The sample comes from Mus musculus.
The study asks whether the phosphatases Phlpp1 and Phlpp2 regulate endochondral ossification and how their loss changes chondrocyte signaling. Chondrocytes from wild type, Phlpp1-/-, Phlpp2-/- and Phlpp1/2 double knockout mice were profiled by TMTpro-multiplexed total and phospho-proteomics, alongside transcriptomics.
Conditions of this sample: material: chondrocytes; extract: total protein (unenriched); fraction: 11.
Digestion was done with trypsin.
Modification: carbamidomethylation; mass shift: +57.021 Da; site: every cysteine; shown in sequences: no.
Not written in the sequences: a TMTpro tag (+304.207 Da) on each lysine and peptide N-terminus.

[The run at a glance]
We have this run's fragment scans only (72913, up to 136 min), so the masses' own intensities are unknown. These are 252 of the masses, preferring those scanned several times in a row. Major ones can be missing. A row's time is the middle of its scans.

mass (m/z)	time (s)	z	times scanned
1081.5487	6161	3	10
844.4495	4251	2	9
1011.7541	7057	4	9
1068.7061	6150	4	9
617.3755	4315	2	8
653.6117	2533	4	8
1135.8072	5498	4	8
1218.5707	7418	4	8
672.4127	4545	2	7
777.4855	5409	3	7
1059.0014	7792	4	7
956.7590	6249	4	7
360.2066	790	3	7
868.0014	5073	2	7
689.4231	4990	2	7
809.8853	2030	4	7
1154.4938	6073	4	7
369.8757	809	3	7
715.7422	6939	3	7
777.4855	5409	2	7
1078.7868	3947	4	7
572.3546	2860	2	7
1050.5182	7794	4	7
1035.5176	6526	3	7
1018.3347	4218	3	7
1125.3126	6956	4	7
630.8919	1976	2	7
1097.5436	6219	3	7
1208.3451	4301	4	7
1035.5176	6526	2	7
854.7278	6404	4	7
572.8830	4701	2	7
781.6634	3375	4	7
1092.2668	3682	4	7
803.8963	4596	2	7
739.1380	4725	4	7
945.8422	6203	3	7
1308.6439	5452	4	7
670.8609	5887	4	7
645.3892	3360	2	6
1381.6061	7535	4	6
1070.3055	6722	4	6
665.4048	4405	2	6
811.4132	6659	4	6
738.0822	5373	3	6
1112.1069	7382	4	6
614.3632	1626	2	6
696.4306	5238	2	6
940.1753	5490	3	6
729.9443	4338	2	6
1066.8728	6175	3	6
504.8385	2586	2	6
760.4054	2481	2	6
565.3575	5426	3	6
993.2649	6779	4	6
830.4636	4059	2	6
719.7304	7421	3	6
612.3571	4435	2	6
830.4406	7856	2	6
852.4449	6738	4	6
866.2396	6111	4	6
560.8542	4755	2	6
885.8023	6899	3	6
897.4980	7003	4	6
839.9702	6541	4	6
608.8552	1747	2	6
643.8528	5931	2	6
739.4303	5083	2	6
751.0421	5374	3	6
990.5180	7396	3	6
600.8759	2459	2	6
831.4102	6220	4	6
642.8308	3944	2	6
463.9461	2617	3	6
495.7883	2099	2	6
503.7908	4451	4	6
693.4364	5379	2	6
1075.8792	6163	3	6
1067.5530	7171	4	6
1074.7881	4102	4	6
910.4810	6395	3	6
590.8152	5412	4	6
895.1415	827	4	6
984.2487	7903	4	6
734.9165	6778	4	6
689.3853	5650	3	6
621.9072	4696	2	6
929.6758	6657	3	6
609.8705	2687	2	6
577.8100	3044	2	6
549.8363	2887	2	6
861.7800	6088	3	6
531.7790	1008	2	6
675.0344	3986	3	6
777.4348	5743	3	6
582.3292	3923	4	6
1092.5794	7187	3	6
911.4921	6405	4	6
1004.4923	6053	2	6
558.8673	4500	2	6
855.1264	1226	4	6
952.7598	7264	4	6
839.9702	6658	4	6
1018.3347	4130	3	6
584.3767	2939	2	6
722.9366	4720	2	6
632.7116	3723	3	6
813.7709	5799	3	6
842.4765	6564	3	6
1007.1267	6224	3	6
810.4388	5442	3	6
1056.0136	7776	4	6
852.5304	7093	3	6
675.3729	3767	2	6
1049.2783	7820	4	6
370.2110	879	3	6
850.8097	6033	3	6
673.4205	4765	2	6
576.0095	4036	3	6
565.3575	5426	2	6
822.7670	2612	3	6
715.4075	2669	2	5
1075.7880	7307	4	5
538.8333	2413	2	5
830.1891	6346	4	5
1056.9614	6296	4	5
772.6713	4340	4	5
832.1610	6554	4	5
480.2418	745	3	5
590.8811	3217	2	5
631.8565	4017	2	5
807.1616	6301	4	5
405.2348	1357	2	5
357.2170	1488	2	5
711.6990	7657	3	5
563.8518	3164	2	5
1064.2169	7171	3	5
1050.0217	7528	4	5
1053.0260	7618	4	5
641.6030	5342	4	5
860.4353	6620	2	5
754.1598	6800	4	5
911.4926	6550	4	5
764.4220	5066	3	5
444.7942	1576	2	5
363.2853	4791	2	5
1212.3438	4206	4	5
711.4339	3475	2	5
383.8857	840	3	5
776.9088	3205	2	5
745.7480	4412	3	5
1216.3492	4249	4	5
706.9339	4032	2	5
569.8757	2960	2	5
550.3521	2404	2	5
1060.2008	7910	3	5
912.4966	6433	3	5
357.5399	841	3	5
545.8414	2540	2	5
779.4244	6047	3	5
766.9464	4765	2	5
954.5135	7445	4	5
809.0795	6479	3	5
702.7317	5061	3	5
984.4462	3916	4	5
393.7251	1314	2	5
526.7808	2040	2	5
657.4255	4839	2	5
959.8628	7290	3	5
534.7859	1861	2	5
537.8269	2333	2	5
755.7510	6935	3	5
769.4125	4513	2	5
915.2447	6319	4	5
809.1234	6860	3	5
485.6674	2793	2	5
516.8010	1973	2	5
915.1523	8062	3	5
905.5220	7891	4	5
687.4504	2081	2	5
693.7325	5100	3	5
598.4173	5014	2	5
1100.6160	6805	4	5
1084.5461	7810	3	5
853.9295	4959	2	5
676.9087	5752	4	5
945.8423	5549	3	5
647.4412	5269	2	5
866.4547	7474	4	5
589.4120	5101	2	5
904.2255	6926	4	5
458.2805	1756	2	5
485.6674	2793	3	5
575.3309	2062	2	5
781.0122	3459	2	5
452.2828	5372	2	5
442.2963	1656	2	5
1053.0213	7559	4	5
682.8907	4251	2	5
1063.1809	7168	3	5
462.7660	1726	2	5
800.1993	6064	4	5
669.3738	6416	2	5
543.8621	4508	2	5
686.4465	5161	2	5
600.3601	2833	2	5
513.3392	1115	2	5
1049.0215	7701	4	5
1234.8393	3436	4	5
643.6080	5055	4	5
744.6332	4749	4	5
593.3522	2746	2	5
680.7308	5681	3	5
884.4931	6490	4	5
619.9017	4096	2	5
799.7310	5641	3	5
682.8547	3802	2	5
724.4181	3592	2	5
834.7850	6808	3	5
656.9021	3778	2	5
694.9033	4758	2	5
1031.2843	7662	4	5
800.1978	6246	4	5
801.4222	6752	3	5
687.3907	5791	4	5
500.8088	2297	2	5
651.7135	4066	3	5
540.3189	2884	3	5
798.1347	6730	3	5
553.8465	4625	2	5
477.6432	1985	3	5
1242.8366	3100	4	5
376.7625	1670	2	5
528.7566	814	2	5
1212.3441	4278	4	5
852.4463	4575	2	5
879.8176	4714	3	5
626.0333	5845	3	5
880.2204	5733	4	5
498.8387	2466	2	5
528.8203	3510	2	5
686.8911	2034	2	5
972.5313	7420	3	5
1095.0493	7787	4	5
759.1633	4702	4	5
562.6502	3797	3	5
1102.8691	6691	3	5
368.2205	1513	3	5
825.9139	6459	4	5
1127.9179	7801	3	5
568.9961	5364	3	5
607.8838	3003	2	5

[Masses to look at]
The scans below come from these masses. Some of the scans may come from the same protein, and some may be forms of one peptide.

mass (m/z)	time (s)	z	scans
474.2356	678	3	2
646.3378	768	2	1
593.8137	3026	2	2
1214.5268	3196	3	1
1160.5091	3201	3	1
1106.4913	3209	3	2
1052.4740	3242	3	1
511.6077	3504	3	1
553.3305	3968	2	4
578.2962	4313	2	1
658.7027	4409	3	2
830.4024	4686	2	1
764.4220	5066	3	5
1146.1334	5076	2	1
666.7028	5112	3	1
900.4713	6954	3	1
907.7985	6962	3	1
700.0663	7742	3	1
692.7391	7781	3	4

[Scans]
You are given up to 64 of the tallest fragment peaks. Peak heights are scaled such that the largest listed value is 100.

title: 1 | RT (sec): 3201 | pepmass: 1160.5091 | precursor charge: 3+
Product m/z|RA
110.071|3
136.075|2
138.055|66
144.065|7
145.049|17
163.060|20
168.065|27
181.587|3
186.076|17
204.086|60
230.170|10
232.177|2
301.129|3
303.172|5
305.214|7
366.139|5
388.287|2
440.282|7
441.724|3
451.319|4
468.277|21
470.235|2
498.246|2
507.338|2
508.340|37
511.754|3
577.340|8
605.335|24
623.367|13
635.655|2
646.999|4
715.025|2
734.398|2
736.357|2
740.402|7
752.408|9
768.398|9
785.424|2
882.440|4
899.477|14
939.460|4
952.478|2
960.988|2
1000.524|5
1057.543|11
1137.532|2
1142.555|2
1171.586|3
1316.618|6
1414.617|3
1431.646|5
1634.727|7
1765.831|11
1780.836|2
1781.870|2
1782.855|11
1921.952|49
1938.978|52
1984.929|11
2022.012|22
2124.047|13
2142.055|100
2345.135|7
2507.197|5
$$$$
Sequence: YHYN[Glycan:HexNAc2Hex7]GTFEDGK
Reliability: probable, 90%
Labelled peaks: 2142.055 (Y1), 138.055 (HexNAc fragment oxonium), 204.086 (HexNAc oxonium), 1938.978 (Y0), 508.340 (y(2)), 168.065 (HexNAc-2H2O oxonium), 605.335 (b(2)), 468.277 (b(1)), 186.076 (HexNAc-H2O oxonium), 899.477 (y(5)), 623.367 (y(3)), 1057.543 (y(7)), 752.408 (y(4)), 768.398 (b(3)), 577.340 (a(2)), 144.065 (HexNAc fragment oxonium), 2345.135 (Y2), 440.282 (a(1)), 305.214 (tag ion), 740.402 (a(3)), 1316.618 (b(8)), 1431.646 (b(9)), 366.139 (HexHexNAc oxonium), 2507.197 (Y3), 303.172 (b(2)^2), 1000.524 (y(6)), 646.999 (Y0^3), 882.440 (b(4)), 939.460 (b(5)), 451.319 (y(1)), 1171.586 (y(8)), 511.754 (b(6)-18^2), 1414.617 (b(9)-17), 301.129 (int. HY), 110.071 (imm. H), 441.724 (b(4)^2), 136.075 (imm. Y), 734.398 (y(4)-18), 470.235 (b(5)^2), 736.357 (y(10)^2)

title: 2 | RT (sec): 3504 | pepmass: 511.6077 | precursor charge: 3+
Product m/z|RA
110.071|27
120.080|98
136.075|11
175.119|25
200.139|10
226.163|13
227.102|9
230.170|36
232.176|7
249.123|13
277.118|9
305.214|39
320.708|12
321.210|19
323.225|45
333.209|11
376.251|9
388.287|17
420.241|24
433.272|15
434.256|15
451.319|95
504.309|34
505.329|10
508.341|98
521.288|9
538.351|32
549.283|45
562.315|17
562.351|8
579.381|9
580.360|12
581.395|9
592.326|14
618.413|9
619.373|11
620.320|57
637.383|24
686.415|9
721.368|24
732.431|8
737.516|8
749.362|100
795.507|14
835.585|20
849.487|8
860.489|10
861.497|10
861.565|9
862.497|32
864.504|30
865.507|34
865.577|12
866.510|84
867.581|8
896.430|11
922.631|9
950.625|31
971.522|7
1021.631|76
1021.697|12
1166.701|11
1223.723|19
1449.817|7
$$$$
Sequence: DEAEFEGK
Reliability: secure, 99%
Labelled peaks: 749.362 (b(4)), 120.080 (imm. F), 508.341 (y(2)), 451.319 (y(1)), 620.320 (b(3)), 549.283 (b(2)), 305.214 (tag ion), 637.383 (y(3)), 420.241 (b(1)), 721.368 (a(4)), 592.326 (a(3)), 226.163 (y(1)^2), 619.373 (y(3)-18), 896.430 (b(5)), 521.288 (a(2))

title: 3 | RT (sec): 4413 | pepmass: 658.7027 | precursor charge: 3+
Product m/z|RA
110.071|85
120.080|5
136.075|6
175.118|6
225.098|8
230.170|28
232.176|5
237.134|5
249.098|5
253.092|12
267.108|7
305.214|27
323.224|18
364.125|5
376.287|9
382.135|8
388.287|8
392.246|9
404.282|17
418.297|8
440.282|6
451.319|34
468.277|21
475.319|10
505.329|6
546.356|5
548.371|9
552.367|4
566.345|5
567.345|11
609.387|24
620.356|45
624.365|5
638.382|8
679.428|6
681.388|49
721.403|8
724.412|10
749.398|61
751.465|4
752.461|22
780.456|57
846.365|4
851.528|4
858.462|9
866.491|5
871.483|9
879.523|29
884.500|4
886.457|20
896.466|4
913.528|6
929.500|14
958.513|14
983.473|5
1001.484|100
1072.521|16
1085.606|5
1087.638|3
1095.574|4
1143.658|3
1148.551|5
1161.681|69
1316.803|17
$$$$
Sequence: YVGGVVHSFDGTK
Reliability: secure, 99%
Labelled peaks: 110.071 (imm. H), 780.456 (b(5)), 681.388 (b(4)), 451.319 (y(1)), 879.523 (b(6)), 305.214 (tag ion), 609.387 (y(3)), 752.461 (a(5)), 468.277 (b(1)), 958.513 (y(6)), 567.345 (b(2)), 724.412 (y(4)), 871.483 (y(5)), 440.282 (a(1)), 136.075 (imm. Y), 624.365 (b(3)), 120.080 (imm. F), 1085.606 (b(8)-18), 552.367 (y(2)), 851.528 (a(6)), 1095.574 (y(7))

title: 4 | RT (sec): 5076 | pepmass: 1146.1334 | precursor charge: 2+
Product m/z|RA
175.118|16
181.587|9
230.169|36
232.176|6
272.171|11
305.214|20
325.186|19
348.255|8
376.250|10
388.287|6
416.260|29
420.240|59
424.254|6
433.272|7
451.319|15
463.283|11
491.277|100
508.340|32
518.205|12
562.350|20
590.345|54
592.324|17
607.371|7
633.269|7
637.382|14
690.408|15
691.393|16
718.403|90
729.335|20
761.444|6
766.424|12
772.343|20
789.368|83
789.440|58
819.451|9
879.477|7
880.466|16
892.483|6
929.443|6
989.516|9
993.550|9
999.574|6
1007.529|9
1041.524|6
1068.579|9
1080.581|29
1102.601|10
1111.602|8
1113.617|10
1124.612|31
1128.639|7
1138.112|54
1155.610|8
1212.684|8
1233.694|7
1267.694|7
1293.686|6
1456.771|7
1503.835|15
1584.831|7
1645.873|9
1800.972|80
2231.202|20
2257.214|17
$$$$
Sequence: ADTVQSTILLRPPYCPR
Reliability: secure, 99%
Labelled peaks: 491.277 (b(2)), 789.368 (y(6)), 1800.972 (y(15)), 305.214 (tag ion), 772.343 (y(6)-17), 592.324 (b(3)), 175.118 (y(1)), 691.393 (b(4)), 518.205 (int. PPYC), 272.171 (y(2)), 463.283 (a(2)), 376.250 (b(1)), 1102.601 (b(8)-18), 819.451 (b(5)), 989.516 (b(7)-18), 1007.529 (b(7)), 348.255 (a(1)), 1233.694 (b(9)), 1267.694 (y(10)-17), 1041.524 (y(8)-17), 892.483 (y(15)-17^2)

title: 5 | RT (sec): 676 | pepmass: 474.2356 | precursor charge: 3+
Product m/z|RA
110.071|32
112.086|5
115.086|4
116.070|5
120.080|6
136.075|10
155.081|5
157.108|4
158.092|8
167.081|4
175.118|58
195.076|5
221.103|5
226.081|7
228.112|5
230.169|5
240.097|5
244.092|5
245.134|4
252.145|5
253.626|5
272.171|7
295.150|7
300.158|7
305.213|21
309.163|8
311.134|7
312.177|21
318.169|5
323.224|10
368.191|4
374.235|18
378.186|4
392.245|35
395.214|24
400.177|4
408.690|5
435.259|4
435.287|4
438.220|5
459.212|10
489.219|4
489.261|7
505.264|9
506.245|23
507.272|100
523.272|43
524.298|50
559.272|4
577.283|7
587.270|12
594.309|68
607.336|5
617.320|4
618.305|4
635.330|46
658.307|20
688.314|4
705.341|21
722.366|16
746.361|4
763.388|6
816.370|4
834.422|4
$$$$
Sequence: SDQQAQM[Oxidation]HR
Reliability: secure, 99%
Labelled peaks: 507.272 (b(2)), 594.309 (y(5)-64), 175.118 (y(1)), 635.330 (b(3)), 523.272 (y(4)-64), 392.245 (b(1)), 110.071 (imm. H), 395.214 (y(3)-64), 312.177 (y(2)), 305.213 (tag ion), 658.307 (y(5)), 722.366 (y(6)-64), 587.270 (y(4)), 459.212 (y(3)), 158.092 (y(1)-17), 295.150 (y(2)-17), 489.261 (b(2)-18), 763.388 (b(4)), 607.336 (a(3)), 112.086 (imm. R-17), 244.092 (int. DQ), 157.108 (y(1)-18), 617.320 (b(3)-18), 746.361 (b(4)-17), 618.305 (b(3)-17), 834.422 (b(5))

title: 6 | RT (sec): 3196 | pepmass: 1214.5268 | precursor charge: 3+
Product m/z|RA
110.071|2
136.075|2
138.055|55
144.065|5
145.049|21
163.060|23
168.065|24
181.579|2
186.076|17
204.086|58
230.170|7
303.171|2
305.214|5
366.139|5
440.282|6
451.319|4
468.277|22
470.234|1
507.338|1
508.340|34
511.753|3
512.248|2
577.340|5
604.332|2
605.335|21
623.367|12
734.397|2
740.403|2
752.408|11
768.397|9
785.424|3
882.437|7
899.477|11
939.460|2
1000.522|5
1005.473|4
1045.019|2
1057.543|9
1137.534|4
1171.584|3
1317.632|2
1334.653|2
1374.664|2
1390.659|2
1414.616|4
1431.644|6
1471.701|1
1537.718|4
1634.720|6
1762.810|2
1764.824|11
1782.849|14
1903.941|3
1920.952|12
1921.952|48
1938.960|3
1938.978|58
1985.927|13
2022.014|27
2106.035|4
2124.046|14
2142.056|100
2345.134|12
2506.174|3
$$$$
Sequence: YHYN[Glycan:HexNAc2Hex8]GTFEDGK
Reliability: probable, 90%
Labelled peaks: 2142.056 (Y1), 1938.978 (Y0), 204.086 (HexNAc oxonium), 138.055 (HexNAc fragment oxonium), 508.340 (y(2)), 168.065 (HexNAc-2H2O oxonium), 468.277 (b(1)), 605.335 (b(2)), 186.076 (HexNAc-H2O oxonium), 623.367 (y(3)), 2345.134 (Y2), 752.408 (y(4)), 899.477 (y(5)), 768.397 (b(3)), 1057.543 (y(7)), 882.437 (b(4)), 440.282 (a(1)), 1431.644 (b(9)), 305.214 (tag ion), 144.065 (HexNAc fragment oxonium), 577.340 (a(2)), 1000.522 (y(6)), 366.139 (HexHexNAc oxonium), 1414.616 (b(9)-17), 451.319 (y(1)), 511.753 (b(6)-18^2), 1171.584 (y(8)), 1334.653 (y(9)), 303.171 (b(2)^2), 512.248 (b(6)-17^2), 734.397 (y(4)-18), 939.460 (b(5)), 110.071 (imm. H), 740.403 (a(3)), 136.075 (imm. Y), 1317.632 (y(9)-17), 1471.701 (y(10)), 470.234 (b(5)^2)

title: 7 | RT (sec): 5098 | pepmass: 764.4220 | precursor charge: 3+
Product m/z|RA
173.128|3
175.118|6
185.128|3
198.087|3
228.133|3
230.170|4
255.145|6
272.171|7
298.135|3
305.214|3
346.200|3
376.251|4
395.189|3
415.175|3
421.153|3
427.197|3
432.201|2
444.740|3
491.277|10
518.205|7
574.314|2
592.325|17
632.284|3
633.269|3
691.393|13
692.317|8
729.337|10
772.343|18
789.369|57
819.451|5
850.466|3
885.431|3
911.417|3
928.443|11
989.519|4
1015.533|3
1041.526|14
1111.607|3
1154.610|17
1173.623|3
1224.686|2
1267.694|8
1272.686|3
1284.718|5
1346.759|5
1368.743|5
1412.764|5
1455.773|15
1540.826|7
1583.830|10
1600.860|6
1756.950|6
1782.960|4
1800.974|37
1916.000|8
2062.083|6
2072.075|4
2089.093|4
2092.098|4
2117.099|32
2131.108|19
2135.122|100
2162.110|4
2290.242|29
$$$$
Same neutral mass as scan 4, at another charge and at about the same time. Shared peaks include that scan's b(2), b(3), b(4), b(5), y(1), y(2), y(6) and y(15).
Sequence: ADTVQSTILLRPPYCPR
Reliability: secure, 99%
Labelled peaks: 789.369 (y(6)), 1800.974 (y(15)), 772.343 (y(6)-17), 592.325 (b(3)), 1154.610 (y(9)-17), 1455.773 (y(12)-17), 1041.526 (y(8)-17), 691.393 (b(4)), 928.443 (y(7)-17), 491.277 (b(2)), 1583.830 (y(13)-17), 1267.694 (y(10)-17), 692.317 (y(5)), 1916.000 (y(16)), 518.205 (int. PPYC), 272.171 (y(2)), 175.118 (y(1)), 255.145 (y(2)-17), 1600.860 (y(13)), 819.451 (b(5)), 1368.743 (y(11)-17), 1284.718 (y(10)), 989.519 (b(7)-18), 376.251 (b(1)), 1782.960 (y(15)-18), 421.153 (int. PYC), 298.135 (y(4)^2), 415.175 (y(3)-17), 305.214 (tag ion), 850.466 (y(14)^2), 395.189 (y(6)^2), 228.133 (int. VQ), 574.314 (b(3)-18), 432.201 (y(3))

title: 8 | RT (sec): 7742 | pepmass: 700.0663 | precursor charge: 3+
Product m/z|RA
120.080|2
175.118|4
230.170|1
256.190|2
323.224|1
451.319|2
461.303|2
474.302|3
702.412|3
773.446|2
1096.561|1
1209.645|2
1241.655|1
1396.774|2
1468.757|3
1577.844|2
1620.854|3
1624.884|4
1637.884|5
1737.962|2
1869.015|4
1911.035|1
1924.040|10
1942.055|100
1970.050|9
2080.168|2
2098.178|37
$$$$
Sequence: GVPGSAVLLFEVELVSR + a sodium ion in place of a proton (+21.982 Da) (site open)
Reliability: uncertain, 40%
Labelled peaks: 2098.178 (p), 1637.884 (y(15)), 1624.884 (b(13)), 175.118 (y(1)), 1620.854 (y(15)-17), 702.412 (b(5)), 474.302 (y(4)), 1737.962 (b(14)), 461.303 (b(2)), 1396.774 (b(11)), 1209.645 (y(10)-17), 120.080 (imm. F), 773.446 (b(6)), 1096.561 (y(9)-17)

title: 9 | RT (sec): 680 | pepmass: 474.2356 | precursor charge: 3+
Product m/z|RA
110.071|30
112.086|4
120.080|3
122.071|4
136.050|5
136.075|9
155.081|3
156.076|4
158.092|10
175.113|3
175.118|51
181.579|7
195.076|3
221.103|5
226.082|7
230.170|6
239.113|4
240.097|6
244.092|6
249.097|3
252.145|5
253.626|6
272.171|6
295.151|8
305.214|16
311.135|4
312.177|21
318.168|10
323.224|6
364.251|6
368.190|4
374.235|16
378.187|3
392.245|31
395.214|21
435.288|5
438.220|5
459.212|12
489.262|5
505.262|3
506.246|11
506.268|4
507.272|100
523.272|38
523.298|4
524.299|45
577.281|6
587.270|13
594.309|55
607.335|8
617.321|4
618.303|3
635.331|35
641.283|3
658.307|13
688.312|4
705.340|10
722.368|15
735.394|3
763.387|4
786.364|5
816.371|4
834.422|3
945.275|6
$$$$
The same precursor as scan 5 and at about the same time. Shared peaks include that scan's b(3), b(4), b(5), y(1), y(2), y(3), y(4) and y(5).
Sequence: SDQQAQM[Oxidation]HR
Reliability: secure, 99%
Labelled peaks: 507.272 (b(2)), 594.309 (y(5)-64), 175.118 (y(1)), 523.272 (y(4)-64), 635.331 (b(3)), 392.245 (b(1)), 110.071 (imm. H), 395.214 (y(3)-64), 312.177 (y(2)), 305.214 (tag ion), 722.368 (y(6)-64), 658.307 (y(5)), 587.270 (y(4)), 459.212 (y(3)), 158.092 (y(1)-17), 295.151 (y(2)-17), 607.335 (a(3)), 364.251 (a(1)), 244.092 (int. DQ), 786.364 (y(6)), 489.262 (b(2)-18), 763.387 (b(4)), 112.086 (imm. R-17), 617.321 (b(3)-18), 834.422 (b(5)), 735.394 (a(4)), 618.303 (b(3)-17), 641.283 (y(5)-17)

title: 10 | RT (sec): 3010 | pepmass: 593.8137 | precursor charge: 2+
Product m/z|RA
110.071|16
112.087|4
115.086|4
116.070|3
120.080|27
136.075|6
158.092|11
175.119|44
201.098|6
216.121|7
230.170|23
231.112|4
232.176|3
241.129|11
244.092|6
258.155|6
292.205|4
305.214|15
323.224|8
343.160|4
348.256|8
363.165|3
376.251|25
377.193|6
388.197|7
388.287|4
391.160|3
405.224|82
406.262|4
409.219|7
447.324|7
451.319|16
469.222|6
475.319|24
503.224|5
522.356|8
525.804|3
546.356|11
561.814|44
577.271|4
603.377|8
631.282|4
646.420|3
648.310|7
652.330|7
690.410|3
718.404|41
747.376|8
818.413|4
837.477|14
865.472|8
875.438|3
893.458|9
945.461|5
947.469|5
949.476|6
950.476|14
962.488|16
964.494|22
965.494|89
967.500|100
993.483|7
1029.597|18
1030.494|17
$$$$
Sequence: AVAGDFM[Oxidation]R
Reliability: secure, 99%
Labelled peaks: 405.224 (y(3)-64), 561.814 (p-64^2), 175.119 (y(1)), 718.404 (b(5)), 120.080 (imm. F), 376.251 (b(1)), 475.319 (b(2)), 305.214 (tag ion), 837.477 (a(6)), 158.092 (y(1)-17), 546.356 (b(3)), 747.376 (y(7)-64), 603.377 (b(4)), 865.472 (b(6)), 348.256 (a(1)), 648.310 (y(6)-64), 447.324 (a(2)), 258.155 (y(2)-64), 244.092 (int. AGD), 469.222 (y(3)), 577.271 (y(5)-64), 343.160 (int. VAGD), 112.087 (imm. R-17), 391.160 (int. AGDF), 690.410 (a(5))

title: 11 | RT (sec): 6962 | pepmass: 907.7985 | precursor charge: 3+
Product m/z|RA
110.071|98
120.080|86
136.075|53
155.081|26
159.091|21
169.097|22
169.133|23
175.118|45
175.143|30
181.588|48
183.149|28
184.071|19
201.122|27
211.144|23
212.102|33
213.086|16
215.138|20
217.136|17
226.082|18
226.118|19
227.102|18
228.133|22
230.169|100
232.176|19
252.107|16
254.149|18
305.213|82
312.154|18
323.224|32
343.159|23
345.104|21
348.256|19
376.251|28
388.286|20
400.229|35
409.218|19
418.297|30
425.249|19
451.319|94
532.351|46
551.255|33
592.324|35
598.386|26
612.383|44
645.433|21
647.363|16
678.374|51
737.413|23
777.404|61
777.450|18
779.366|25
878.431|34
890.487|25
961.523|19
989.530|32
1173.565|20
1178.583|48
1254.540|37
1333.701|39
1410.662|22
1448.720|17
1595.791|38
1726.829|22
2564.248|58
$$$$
Sequence: ATSNVFAMFDQSQIQEFK with a sodium ion in place of a proton (+21.982 Da) (unlocalised)
Reliability: probable, 90%
Labelled peaks: 451.319 (y(1)), 120.080 (imm. F), 305.213 (tag ion), 678.374 (b(4)), 1595.791 (y(10)), 592.324 (y(7)^2), 376.251 (b(1)), 598.386 (y(2)), 1726.829 (y(11)), 1410.662 (b(10)), 1173.565 (y(17)^2), 348.256 (a(1)), 777.450 (b(5)), 1448.720 (y(9)), 647.363 (y(8)-18^2)

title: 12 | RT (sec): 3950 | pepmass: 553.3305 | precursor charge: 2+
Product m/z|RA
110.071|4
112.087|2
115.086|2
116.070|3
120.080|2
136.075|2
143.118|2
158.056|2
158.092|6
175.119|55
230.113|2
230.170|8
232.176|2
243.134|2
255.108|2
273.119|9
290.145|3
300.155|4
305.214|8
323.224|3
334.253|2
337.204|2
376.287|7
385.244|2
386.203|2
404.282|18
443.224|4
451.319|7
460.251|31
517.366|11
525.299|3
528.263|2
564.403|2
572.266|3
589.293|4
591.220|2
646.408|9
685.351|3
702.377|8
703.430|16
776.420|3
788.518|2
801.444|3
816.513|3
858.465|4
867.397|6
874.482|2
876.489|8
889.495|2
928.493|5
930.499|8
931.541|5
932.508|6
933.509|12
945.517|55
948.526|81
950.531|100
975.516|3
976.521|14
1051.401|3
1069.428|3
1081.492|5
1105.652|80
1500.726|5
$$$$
Sequence: VIEGLDR
Reliability: secure, 99%
Labelled peaks: 1105.652 (p), 175.119 (y(1)), 460.251 (y(4)), 404.282 (b(1)), 703.430 (b(4)), 517.366 (b(2)), 273.119 (y(2)-17), 646.408 (b(3)), 702.377 (y(6)), 305.214 (tag ion), 376.287 (a(1)), 158.092 (y(1)-17), 931.541 (b(6)), 443.224 (y(4)-17), 300.155 (int. IEG), 589.293 (y(5)), 816.513 (b(5)), 290.145 (y(2)), 685.351 (y(6)-17), 572.266 (y(5)-17), 112.087 (imm. R-17), 788.518 (a(5)), 386.203 (y(3)-17)

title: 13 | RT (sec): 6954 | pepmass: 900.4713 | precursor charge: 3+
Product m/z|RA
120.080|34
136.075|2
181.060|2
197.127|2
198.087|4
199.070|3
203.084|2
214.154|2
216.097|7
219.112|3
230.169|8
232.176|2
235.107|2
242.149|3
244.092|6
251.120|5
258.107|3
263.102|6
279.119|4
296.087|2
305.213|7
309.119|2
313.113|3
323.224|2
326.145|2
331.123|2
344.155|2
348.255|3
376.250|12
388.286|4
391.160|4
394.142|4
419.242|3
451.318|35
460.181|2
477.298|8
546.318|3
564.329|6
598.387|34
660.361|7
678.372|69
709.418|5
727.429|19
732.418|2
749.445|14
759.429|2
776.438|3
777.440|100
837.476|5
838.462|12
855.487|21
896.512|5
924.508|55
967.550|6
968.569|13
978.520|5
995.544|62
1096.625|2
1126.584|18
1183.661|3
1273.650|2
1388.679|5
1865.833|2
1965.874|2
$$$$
Relative to scan 11, the neutral mass is about 21.98 Da lighter. Recurring here: scan 11's b(1), b(4), b(5), y(1) and y(2). Moved by the same mass: that scan's b(10) to 1388.679.
Sequence: ATSNVFAMFDQSQIQEFK
Reliability: secure, 99%
Labelled peaks: 777.440 (b(5)), 678.372 (b(4)), 995.544 (b(7)), 924.508 (b(6)), 451.318 (y(1)), 120.080 (imm. F), 598.387 (y(2)), 855.487 (y(4)), 727.429 (y(3)), 1126.584 (b(8)), 749.445 (a(5)), 968.569 (y(5)), 376.250 (b(1)), 838.462 (y(4)-17), 477.298 (b(2)), 216.097 (int. QS), 305.213 (tag ion), 660.361 (b(4)-18), 564.329 (b(3)), 967.550 (a(7)), 244.092 (int. DQ), 263.102 (int. FD), 896.512 (a(6)), 978.520 (b(7)-17), 1388.679 (b(10)), 837.476 (y(4)-18), 709.418 (y(3)-18), 391.160 (int. FDQ), 394.142 (int. MFD), 198.087 (int. QS-18), 1183.661 (y(7)), 546.318 (b(3)-18), 419.242 (y(4)-18^2), 258.107 (int. QE), 219.112 (int. FA), 242.149 (int. QI), 348.255 (a(1)), 313.113 (int. DQS-18), 1096.625 (y(6)), 203.084 (int. AM), 344.155 (int. QSQ), 1273.650 (b(9)), 214.154 (int. QI-28), 326.145 (int. QSQ-18), 235.107 (int. FD-28), 331.123 (int. DQS), 759.429 (b(5)-18)

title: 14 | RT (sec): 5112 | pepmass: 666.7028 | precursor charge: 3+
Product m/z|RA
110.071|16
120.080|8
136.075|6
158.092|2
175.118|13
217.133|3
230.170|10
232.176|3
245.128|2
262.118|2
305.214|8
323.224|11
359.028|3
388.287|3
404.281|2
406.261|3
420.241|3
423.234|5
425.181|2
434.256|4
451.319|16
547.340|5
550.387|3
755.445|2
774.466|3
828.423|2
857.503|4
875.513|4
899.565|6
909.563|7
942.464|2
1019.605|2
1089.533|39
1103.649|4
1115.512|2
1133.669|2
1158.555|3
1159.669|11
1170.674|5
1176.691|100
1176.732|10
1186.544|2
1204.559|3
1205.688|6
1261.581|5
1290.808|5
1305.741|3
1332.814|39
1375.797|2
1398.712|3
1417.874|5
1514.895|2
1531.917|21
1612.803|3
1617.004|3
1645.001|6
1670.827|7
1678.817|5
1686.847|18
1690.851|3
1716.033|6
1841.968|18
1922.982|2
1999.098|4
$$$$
Sequence: KGN[Deamidated]FNYIEFTR
Reliability: secure, 99%
Labelled peaks: 1089.533 (y(8)), 175.118 (y(1)), 120.080 (imm. F), 305.214 (tag ion), 909.563 (b(3)), 136.075 (imm. Y), 423.234 (y(3)), 1261.581 (y(10)), 1170.674 (b(5)), 1204.559 (y(9)), 1186.544 (y(9)-18), 158.092 (y(1)-17), 942.464 (y(7)), 828.423 (y(6))

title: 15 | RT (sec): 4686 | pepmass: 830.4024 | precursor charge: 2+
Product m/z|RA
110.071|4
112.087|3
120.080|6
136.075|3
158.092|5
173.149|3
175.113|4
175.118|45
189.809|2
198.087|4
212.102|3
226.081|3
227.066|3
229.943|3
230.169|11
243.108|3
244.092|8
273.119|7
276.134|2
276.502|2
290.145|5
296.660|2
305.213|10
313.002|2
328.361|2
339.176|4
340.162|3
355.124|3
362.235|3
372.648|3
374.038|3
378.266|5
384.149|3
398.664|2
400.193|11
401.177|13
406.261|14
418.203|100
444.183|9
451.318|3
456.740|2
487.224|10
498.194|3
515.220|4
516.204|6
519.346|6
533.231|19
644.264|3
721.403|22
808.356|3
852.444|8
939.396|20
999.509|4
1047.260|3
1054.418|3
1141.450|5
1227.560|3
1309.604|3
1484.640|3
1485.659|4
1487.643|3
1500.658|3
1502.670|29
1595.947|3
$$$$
Sequence: TISDMFQN[Deamidated]QDR
Reliability: secure, 99%
Labelled peaks: 418.203 (y(3)), 175.118 (y(1)), 721.403 (b(4)), 939.396 (y(7)), 533.231 (y(4)), 406.261 (b(1)), 401.177 (y(3)-17), 400.193 (y(3)-18), 305.213 (tag ion), 244.092 (int. QN[Deamidated]), 852.444 (b(5)), 273.119 (y(2)-17), 120.080 (imm. F), 516.204 (y(4)-17), 519.346 (b(2)), 1141.450 (y(9)), 290.145 (y(2)), 378.266 (a(1)), 158.092 (y(1)-17), 515.220 (y(4)-18), 999.509 (b(6)), 644.264 (y(5)-17), 808.356 (y(6)), 1054.418 (y(8)), 112.087 (imm. R-17), 276.134 (int. FQ)

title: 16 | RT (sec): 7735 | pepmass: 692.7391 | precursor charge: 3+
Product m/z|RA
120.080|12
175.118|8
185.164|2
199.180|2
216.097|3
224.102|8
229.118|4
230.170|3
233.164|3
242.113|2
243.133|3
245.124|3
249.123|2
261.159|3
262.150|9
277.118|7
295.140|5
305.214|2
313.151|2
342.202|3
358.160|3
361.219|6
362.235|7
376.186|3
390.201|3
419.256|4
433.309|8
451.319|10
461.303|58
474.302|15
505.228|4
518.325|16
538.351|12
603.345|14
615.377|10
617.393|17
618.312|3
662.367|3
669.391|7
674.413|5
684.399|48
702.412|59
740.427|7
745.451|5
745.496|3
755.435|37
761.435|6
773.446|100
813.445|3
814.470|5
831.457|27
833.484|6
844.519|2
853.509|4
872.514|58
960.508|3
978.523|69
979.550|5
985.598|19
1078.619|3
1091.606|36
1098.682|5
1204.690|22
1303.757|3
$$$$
Sequence: GVPGSAVLLFEVELVSR
Reliability: secure, 98%
Labelled peaks: 773.446 (b(6)), 978.523 (y(8)), 702.412 (b(5)), 872.514 (b(7)), 461.303 (b(2)), 684.399 (b(5)-18), 755.435 (b(6)-18), 1091.606 (y(9)), 831.457 (y(7)), 1204.690 (y(10)), 985.598 (b(8)), 474.302 (y(4)), 603.345 (y(5)), 120.080 (imm. F), 615.377 (b(4)), 262.150 (y(2)), 224.102 (int. PGS-18), 175.118 (y(1)), 433.309 (a(2)), 277.118 (int. FE), 362.235 (b(1)), 361.219 (y(3)), 745.451 (a(6)), 1098.682 (b(9)), 674.413 (a(5)), 229.118 (int. EV), 505.228 (int. FEVE), 245.124 (y(2)-17), 233.164 (int. LF-28), 342.202 (int. VEL), 376.186 (int. FEV), 358.160 (int. EVE), 960.508 (y(8)-18), 813.445 (y(7)-18), 261.159 (int. LF), 1303.757 (y(11)), 243.133 (int. EL), 390.201 (int. LFE), 216.097 (int. GSA), 305.214 (tag ion), 242.113 (int. PGS), 313.151 (int. PGSA), 844.519 (a(7)), 249.123 (int. FE-28)
Probable co-eluting peptide: NVVSQFVSSMSASADVLAMSK, charge 4, m/z 692.37; its peaks: 451.319 (y(1)), 518.325 (b(2)), 538.351 (y(2)), 617.393 (b(3)), 669.391 (y(3)), 740.427 (y(4)), 853.509 (y(5)), 979.550 (b(6)), 1078.619 (b(7))

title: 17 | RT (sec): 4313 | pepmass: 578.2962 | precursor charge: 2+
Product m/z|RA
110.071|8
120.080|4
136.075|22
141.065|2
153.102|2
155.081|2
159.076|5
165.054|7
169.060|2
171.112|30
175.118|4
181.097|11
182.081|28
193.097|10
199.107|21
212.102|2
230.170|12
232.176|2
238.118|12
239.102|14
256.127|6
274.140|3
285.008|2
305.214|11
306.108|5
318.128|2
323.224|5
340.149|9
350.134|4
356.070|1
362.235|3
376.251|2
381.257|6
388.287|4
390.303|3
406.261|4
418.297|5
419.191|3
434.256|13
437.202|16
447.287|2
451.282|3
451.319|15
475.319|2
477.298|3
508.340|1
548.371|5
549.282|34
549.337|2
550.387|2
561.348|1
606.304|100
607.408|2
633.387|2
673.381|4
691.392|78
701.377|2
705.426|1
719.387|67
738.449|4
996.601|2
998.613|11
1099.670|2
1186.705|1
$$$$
Sequence: EDGLPTGY
Reliability: secure, 99%
Labelled peaks: 606.304 (b(3)), 691.392 (a(4)), 719.387 (b(4)), 549.282 (b(2)), 171.112 (int. GL), 182.081 (y(1)), 136.075 (imm. Y), 199.107 (int. PT), 437.202 (y(4)), 239.102 (y(2)), 434.256 (b(1)), 238.118 (int. PTG-18), 181.097 (int. PT-18), 305.214 (tag ion), 340.149 (y(3)), 256.127 (int. PTG), 159.076 (int. TG), 406.261 (a(1)), 419.191 (y(4)-18), 701.377 (b(4)-18), 141.065 (int. TG-18)

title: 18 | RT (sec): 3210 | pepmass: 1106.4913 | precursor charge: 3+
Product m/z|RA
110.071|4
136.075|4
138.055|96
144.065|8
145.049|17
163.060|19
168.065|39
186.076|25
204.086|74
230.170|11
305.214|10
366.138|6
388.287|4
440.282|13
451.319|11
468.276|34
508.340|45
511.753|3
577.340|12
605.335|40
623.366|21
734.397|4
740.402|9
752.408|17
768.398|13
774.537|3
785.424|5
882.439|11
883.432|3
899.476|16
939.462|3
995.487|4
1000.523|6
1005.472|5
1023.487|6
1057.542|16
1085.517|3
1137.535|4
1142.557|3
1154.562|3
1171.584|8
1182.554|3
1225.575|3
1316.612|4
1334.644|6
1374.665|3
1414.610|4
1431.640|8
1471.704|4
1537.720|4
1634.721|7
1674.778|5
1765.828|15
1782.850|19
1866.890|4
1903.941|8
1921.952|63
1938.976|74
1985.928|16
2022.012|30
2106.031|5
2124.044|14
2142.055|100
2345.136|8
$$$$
Sequence: YHYN[Glycan:HexNAc2Hex6]GTFEDGK
Reliability: probable, 90%
Labelled peaks: 2142.055 (Y1), 138.055 (HexNAc fragment oxonium), 204.086 (HexNAc oxonium), 1938.976 (Y0), 508.340 (y(2)), 605.335 (b(2)), 168.065 (HexNAc-2H2O oxonium), 468.276 (b(1)), 186.076 (HexNAc-H2O oxonium), 623.366 (y(3)), 752.408 (y(4)), 1057.542 (y(7)), 899.476 (y(5)), 768.398 (b(3)), 440.282 (a(1)), 577.340 (a(2)), 451.319 (y(1)), 882.439 (b(4)), 305.214 (tag ion), 740.402 (a(3)), 2345.136 (Y2), 144.065 (HexNAc fragment oxonium), 1431.640 (b(9)), 1171.584 (y(8)), 366.138 (HexHexNAc oxonium), 1023.487 (b(6)-17), 1000.523 (y(6)), 1334.644 (y(9)), 1414.610 (b(9)-17), 110.071 (imm. H), 734.397 (y(4)-18), 1316.612 (b(8)), 1471.704 (y(10)), 136.075 (imm. Y), 939.462 (b(5)), 511.753 (b(6)-18^2), 1154.562 (y(8)-17)

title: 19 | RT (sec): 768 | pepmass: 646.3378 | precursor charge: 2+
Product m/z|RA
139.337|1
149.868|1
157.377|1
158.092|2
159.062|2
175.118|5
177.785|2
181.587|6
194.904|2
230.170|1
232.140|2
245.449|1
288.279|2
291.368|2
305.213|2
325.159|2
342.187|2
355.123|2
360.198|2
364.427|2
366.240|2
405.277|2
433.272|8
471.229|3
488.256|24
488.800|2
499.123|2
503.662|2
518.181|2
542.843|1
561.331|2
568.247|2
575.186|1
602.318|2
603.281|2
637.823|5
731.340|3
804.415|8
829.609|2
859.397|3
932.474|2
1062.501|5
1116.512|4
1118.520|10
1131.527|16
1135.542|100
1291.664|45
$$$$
Sequence: QQQDQQGR
Reliability: secure, 99%
Labelled peaks: 1291.664 (p), 488.256 (y(4)), 433.272 (b(1)), 804.415 (b(4)), 637.823 (p-17^2), 175.118 (y(1)), 859.397 (y(7)), 731.340 (y(6)), 471.229 (y(4)-17), 232.140 (y(2)), 561.331 (b(2)), 932.474 (b(5)), 158.092 (y(1)-17), 360.198 (y(3)), 603.281 (y(5)), 305.213 (tag ion), 405.277 (a(1)), 342.187 (y(3)-18)

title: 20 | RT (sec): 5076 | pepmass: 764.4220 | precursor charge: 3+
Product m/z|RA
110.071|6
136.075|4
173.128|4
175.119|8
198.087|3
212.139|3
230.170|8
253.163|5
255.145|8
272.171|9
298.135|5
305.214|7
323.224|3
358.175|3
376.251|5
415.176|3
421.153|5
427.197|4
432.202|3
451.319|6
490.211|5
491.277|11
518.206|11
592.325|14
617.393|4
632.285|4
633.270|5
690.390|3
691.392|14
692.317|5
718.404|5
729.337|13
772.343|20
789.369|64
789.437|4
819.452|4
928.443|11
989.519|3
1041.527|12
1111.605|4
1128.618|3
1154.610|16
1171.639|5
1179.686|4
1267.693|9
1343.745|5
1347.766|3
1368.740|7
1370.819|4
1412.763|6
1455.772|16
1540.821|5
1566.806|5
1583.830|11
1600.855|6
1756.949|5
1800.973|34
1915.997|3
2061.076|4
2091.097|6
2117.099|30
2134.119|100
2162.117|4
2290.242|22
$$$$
Same precursor as scan 7 and at about the same time. Shared peaks include scan 7's y(2), y(3), y(4)^2, y(5), y(6), y(13), y(15) and y(16).
Sequence: ADTVQSTILLRPPYCPR
Reliability: secure, 99%
Labelled peaks: 789.369 (y(6)), 1800.973 (y(15)), 772.343 (y(6)-17), 1455.772 (y(12)-17), 1154.610 (y(9)-17), 592.325 (b(3)), 691.392 (b(4)), 1041.527 (y(8)-17), 928.443 (y(7)-17), 518.206 (int. PPYC), 1583.830 (y(13)-17), 491.277 (b(2)), 272.171 (y(2)), 1267.693 (y(10)-17), 175.119 (y(1)), 255.145 (y(2)-17), 1368.740 (y(11)-17), 305.214 (tag ion), 1600.855 (y(13)), 692.317 (y(5)), 421.153 (int. PYC), 298.135 (y(4)^2), 376.251 (b(1)), 1171.639 (y(9)), 136.075 (imm. Y), 819.452 (b(5)), 415.176 (y(3)-17), 1915.997 (y(16)), 989.519 (b(7)-18), 432.202 (y(3)), 358.175 (int. PPY)

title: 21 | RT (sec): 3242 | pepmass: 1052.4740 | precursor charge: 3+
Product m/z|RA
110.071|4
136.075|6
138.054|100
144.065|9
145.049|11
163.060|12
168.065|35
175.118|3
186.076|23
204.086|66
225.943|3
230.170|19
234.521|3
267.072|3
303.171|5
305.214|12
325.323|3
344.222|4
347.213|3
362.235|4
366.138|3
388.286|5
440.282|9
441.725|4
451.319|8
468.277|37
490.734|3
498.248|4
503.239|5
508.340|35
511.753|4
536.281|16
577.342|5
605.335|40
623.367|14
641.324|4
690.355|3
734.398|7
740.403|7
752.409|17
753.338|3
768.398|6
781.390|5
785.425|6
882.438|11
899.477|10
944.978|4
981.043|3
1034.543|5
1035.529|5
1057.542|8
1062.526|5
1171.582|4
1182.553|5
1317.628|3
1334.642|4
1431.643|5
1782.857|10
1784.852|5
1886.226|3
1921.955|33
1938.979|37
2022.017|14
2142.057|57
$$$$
Sequence: YHYN[Glycan:HexNAc2Hex5]GTFEDGK
Reliability: probable, 90%
Labelled peaks: 138.054 (HexNAc fragment oxonium), 204.086 (HexNAc oxonium), 2142.057 (Y1), 605.335 (b(2)), 1938.979 (Y0), 468.277 (b(1)), 168.065 (HexNAc-2H2O oxonium), 508.340 (y(2)), 186.076 (HexNAc-H2O oxonium), 752.409 (y(4)), 623.367 (y(3)), 305.214 (tag ion), 882.438 (b(4)), 899.477 (y(5)), 440.282 (a(1)), 144.065 (HexNAc fragment oxonium), 451.319 (y(1)), 1057.542 (y(7)), 740.403 (a(3)), 734.398 (y(4)-18), 136.075 (imm. Y), 768.398 (b(3)), 577.342 (a(2)), 1431.643 (b(9)), 303.171 (b(2)^2), 511.753 (b(6)-18^2), 441.725 (b(4)^2), 110.071 (imm. H), 1171.582 (y(8)), 1334.642 (y(9)), 1317.628 (y(9)-17), 366.138 (HexHexNAc oxonium)

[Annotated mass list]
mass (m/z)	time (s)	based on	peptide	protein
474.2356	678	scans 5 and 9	SDQQAQM[Oxidation]HR	Tnrc6a
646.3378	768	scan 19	QQQDQQGR	Tnrc6a
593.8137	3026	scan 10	AVAGDFM[Oxidation]R	Fkbp10
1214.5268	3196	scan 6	YHYN[Glycan:HexNAc2Hex8]GTFEDGK	Fkbp10
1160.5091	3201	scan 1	YHYN[Glycan:HexNAc2Hex7]GTFEDGK	Fkbp10
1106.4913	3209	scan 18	YHYN[Glycan:HexNAc2Hex6]GTFEDGK	Fkbp10
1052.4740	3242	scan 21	YHYN[Glycan:HexNAc2Hex5]GTFEDGK	Fkbp10
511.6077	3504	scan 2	DEAEFEGK	QNG1
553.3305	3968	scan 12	VIEGLDR	Fkbp10
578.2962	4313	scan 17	EDGLPTGY	Fkbp10
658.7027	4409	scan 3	YVGGVVHSFDGTK	Tatdn1
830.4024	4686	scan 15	TISDMFQN[Deamidated]QDR	Fkbp10
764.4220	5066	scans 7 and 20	ADTVQSTILLRPPYCPR	Fkbp10
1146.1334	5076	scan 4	ADTVQSTILLRPPYCPR	Fkbp10
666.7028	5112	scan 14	KGN[Deamidated]FNYIEFTR	Myl12b
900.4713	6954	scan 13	ATSNVFAMFDQSQIQEFK	Myl12b (or a close relative)
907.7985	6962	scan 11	ATSNVFAMFDQSQIQEFK, carrying a sodium ion in place of a proton (+21.982 Da) at an undetermined site	Myl12b (or a close relative)
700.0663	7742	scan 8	GVPGSAVLLFEVELVSR with a sodium ion in place of a proton (+21.982 Da) (unlocalised) (only a guess)	Fkbp10, if the peptide is right
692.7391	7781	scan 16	GVPGSAVLLFEVELVSR	Fkbp10

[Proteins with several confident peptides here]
- Scans 1, 4, 6, 7, 10, 12, 15, 16, 17, 18, 20 and 21: 7 peptides of Peptidyl-prolyl cis-trans isomerase FKBP10 (Fkbp10, Q61576). These scans cover residues 66-76, 152-168, 282-289, 434-440, 468-492 and 545-555 of its 581 residues. Scan 8 may belong here too.
- Scans 5, 9 and 19: 2 peptides of Trinucleotide repeat-containing gene 6A protein (Tnrc6a, Q3UHK8). These scans cover residues 1018-1026 and 1374-1381 of its 1896 residues.
- Scans 11, 13 and 14: 2 peptides of Myosin regulatory light chain 12B (Myl12b, Q3THE2). These scans cover residues 18-35 and 151-161 of its 172 residues. 1 of the peptides could also come from a close relative.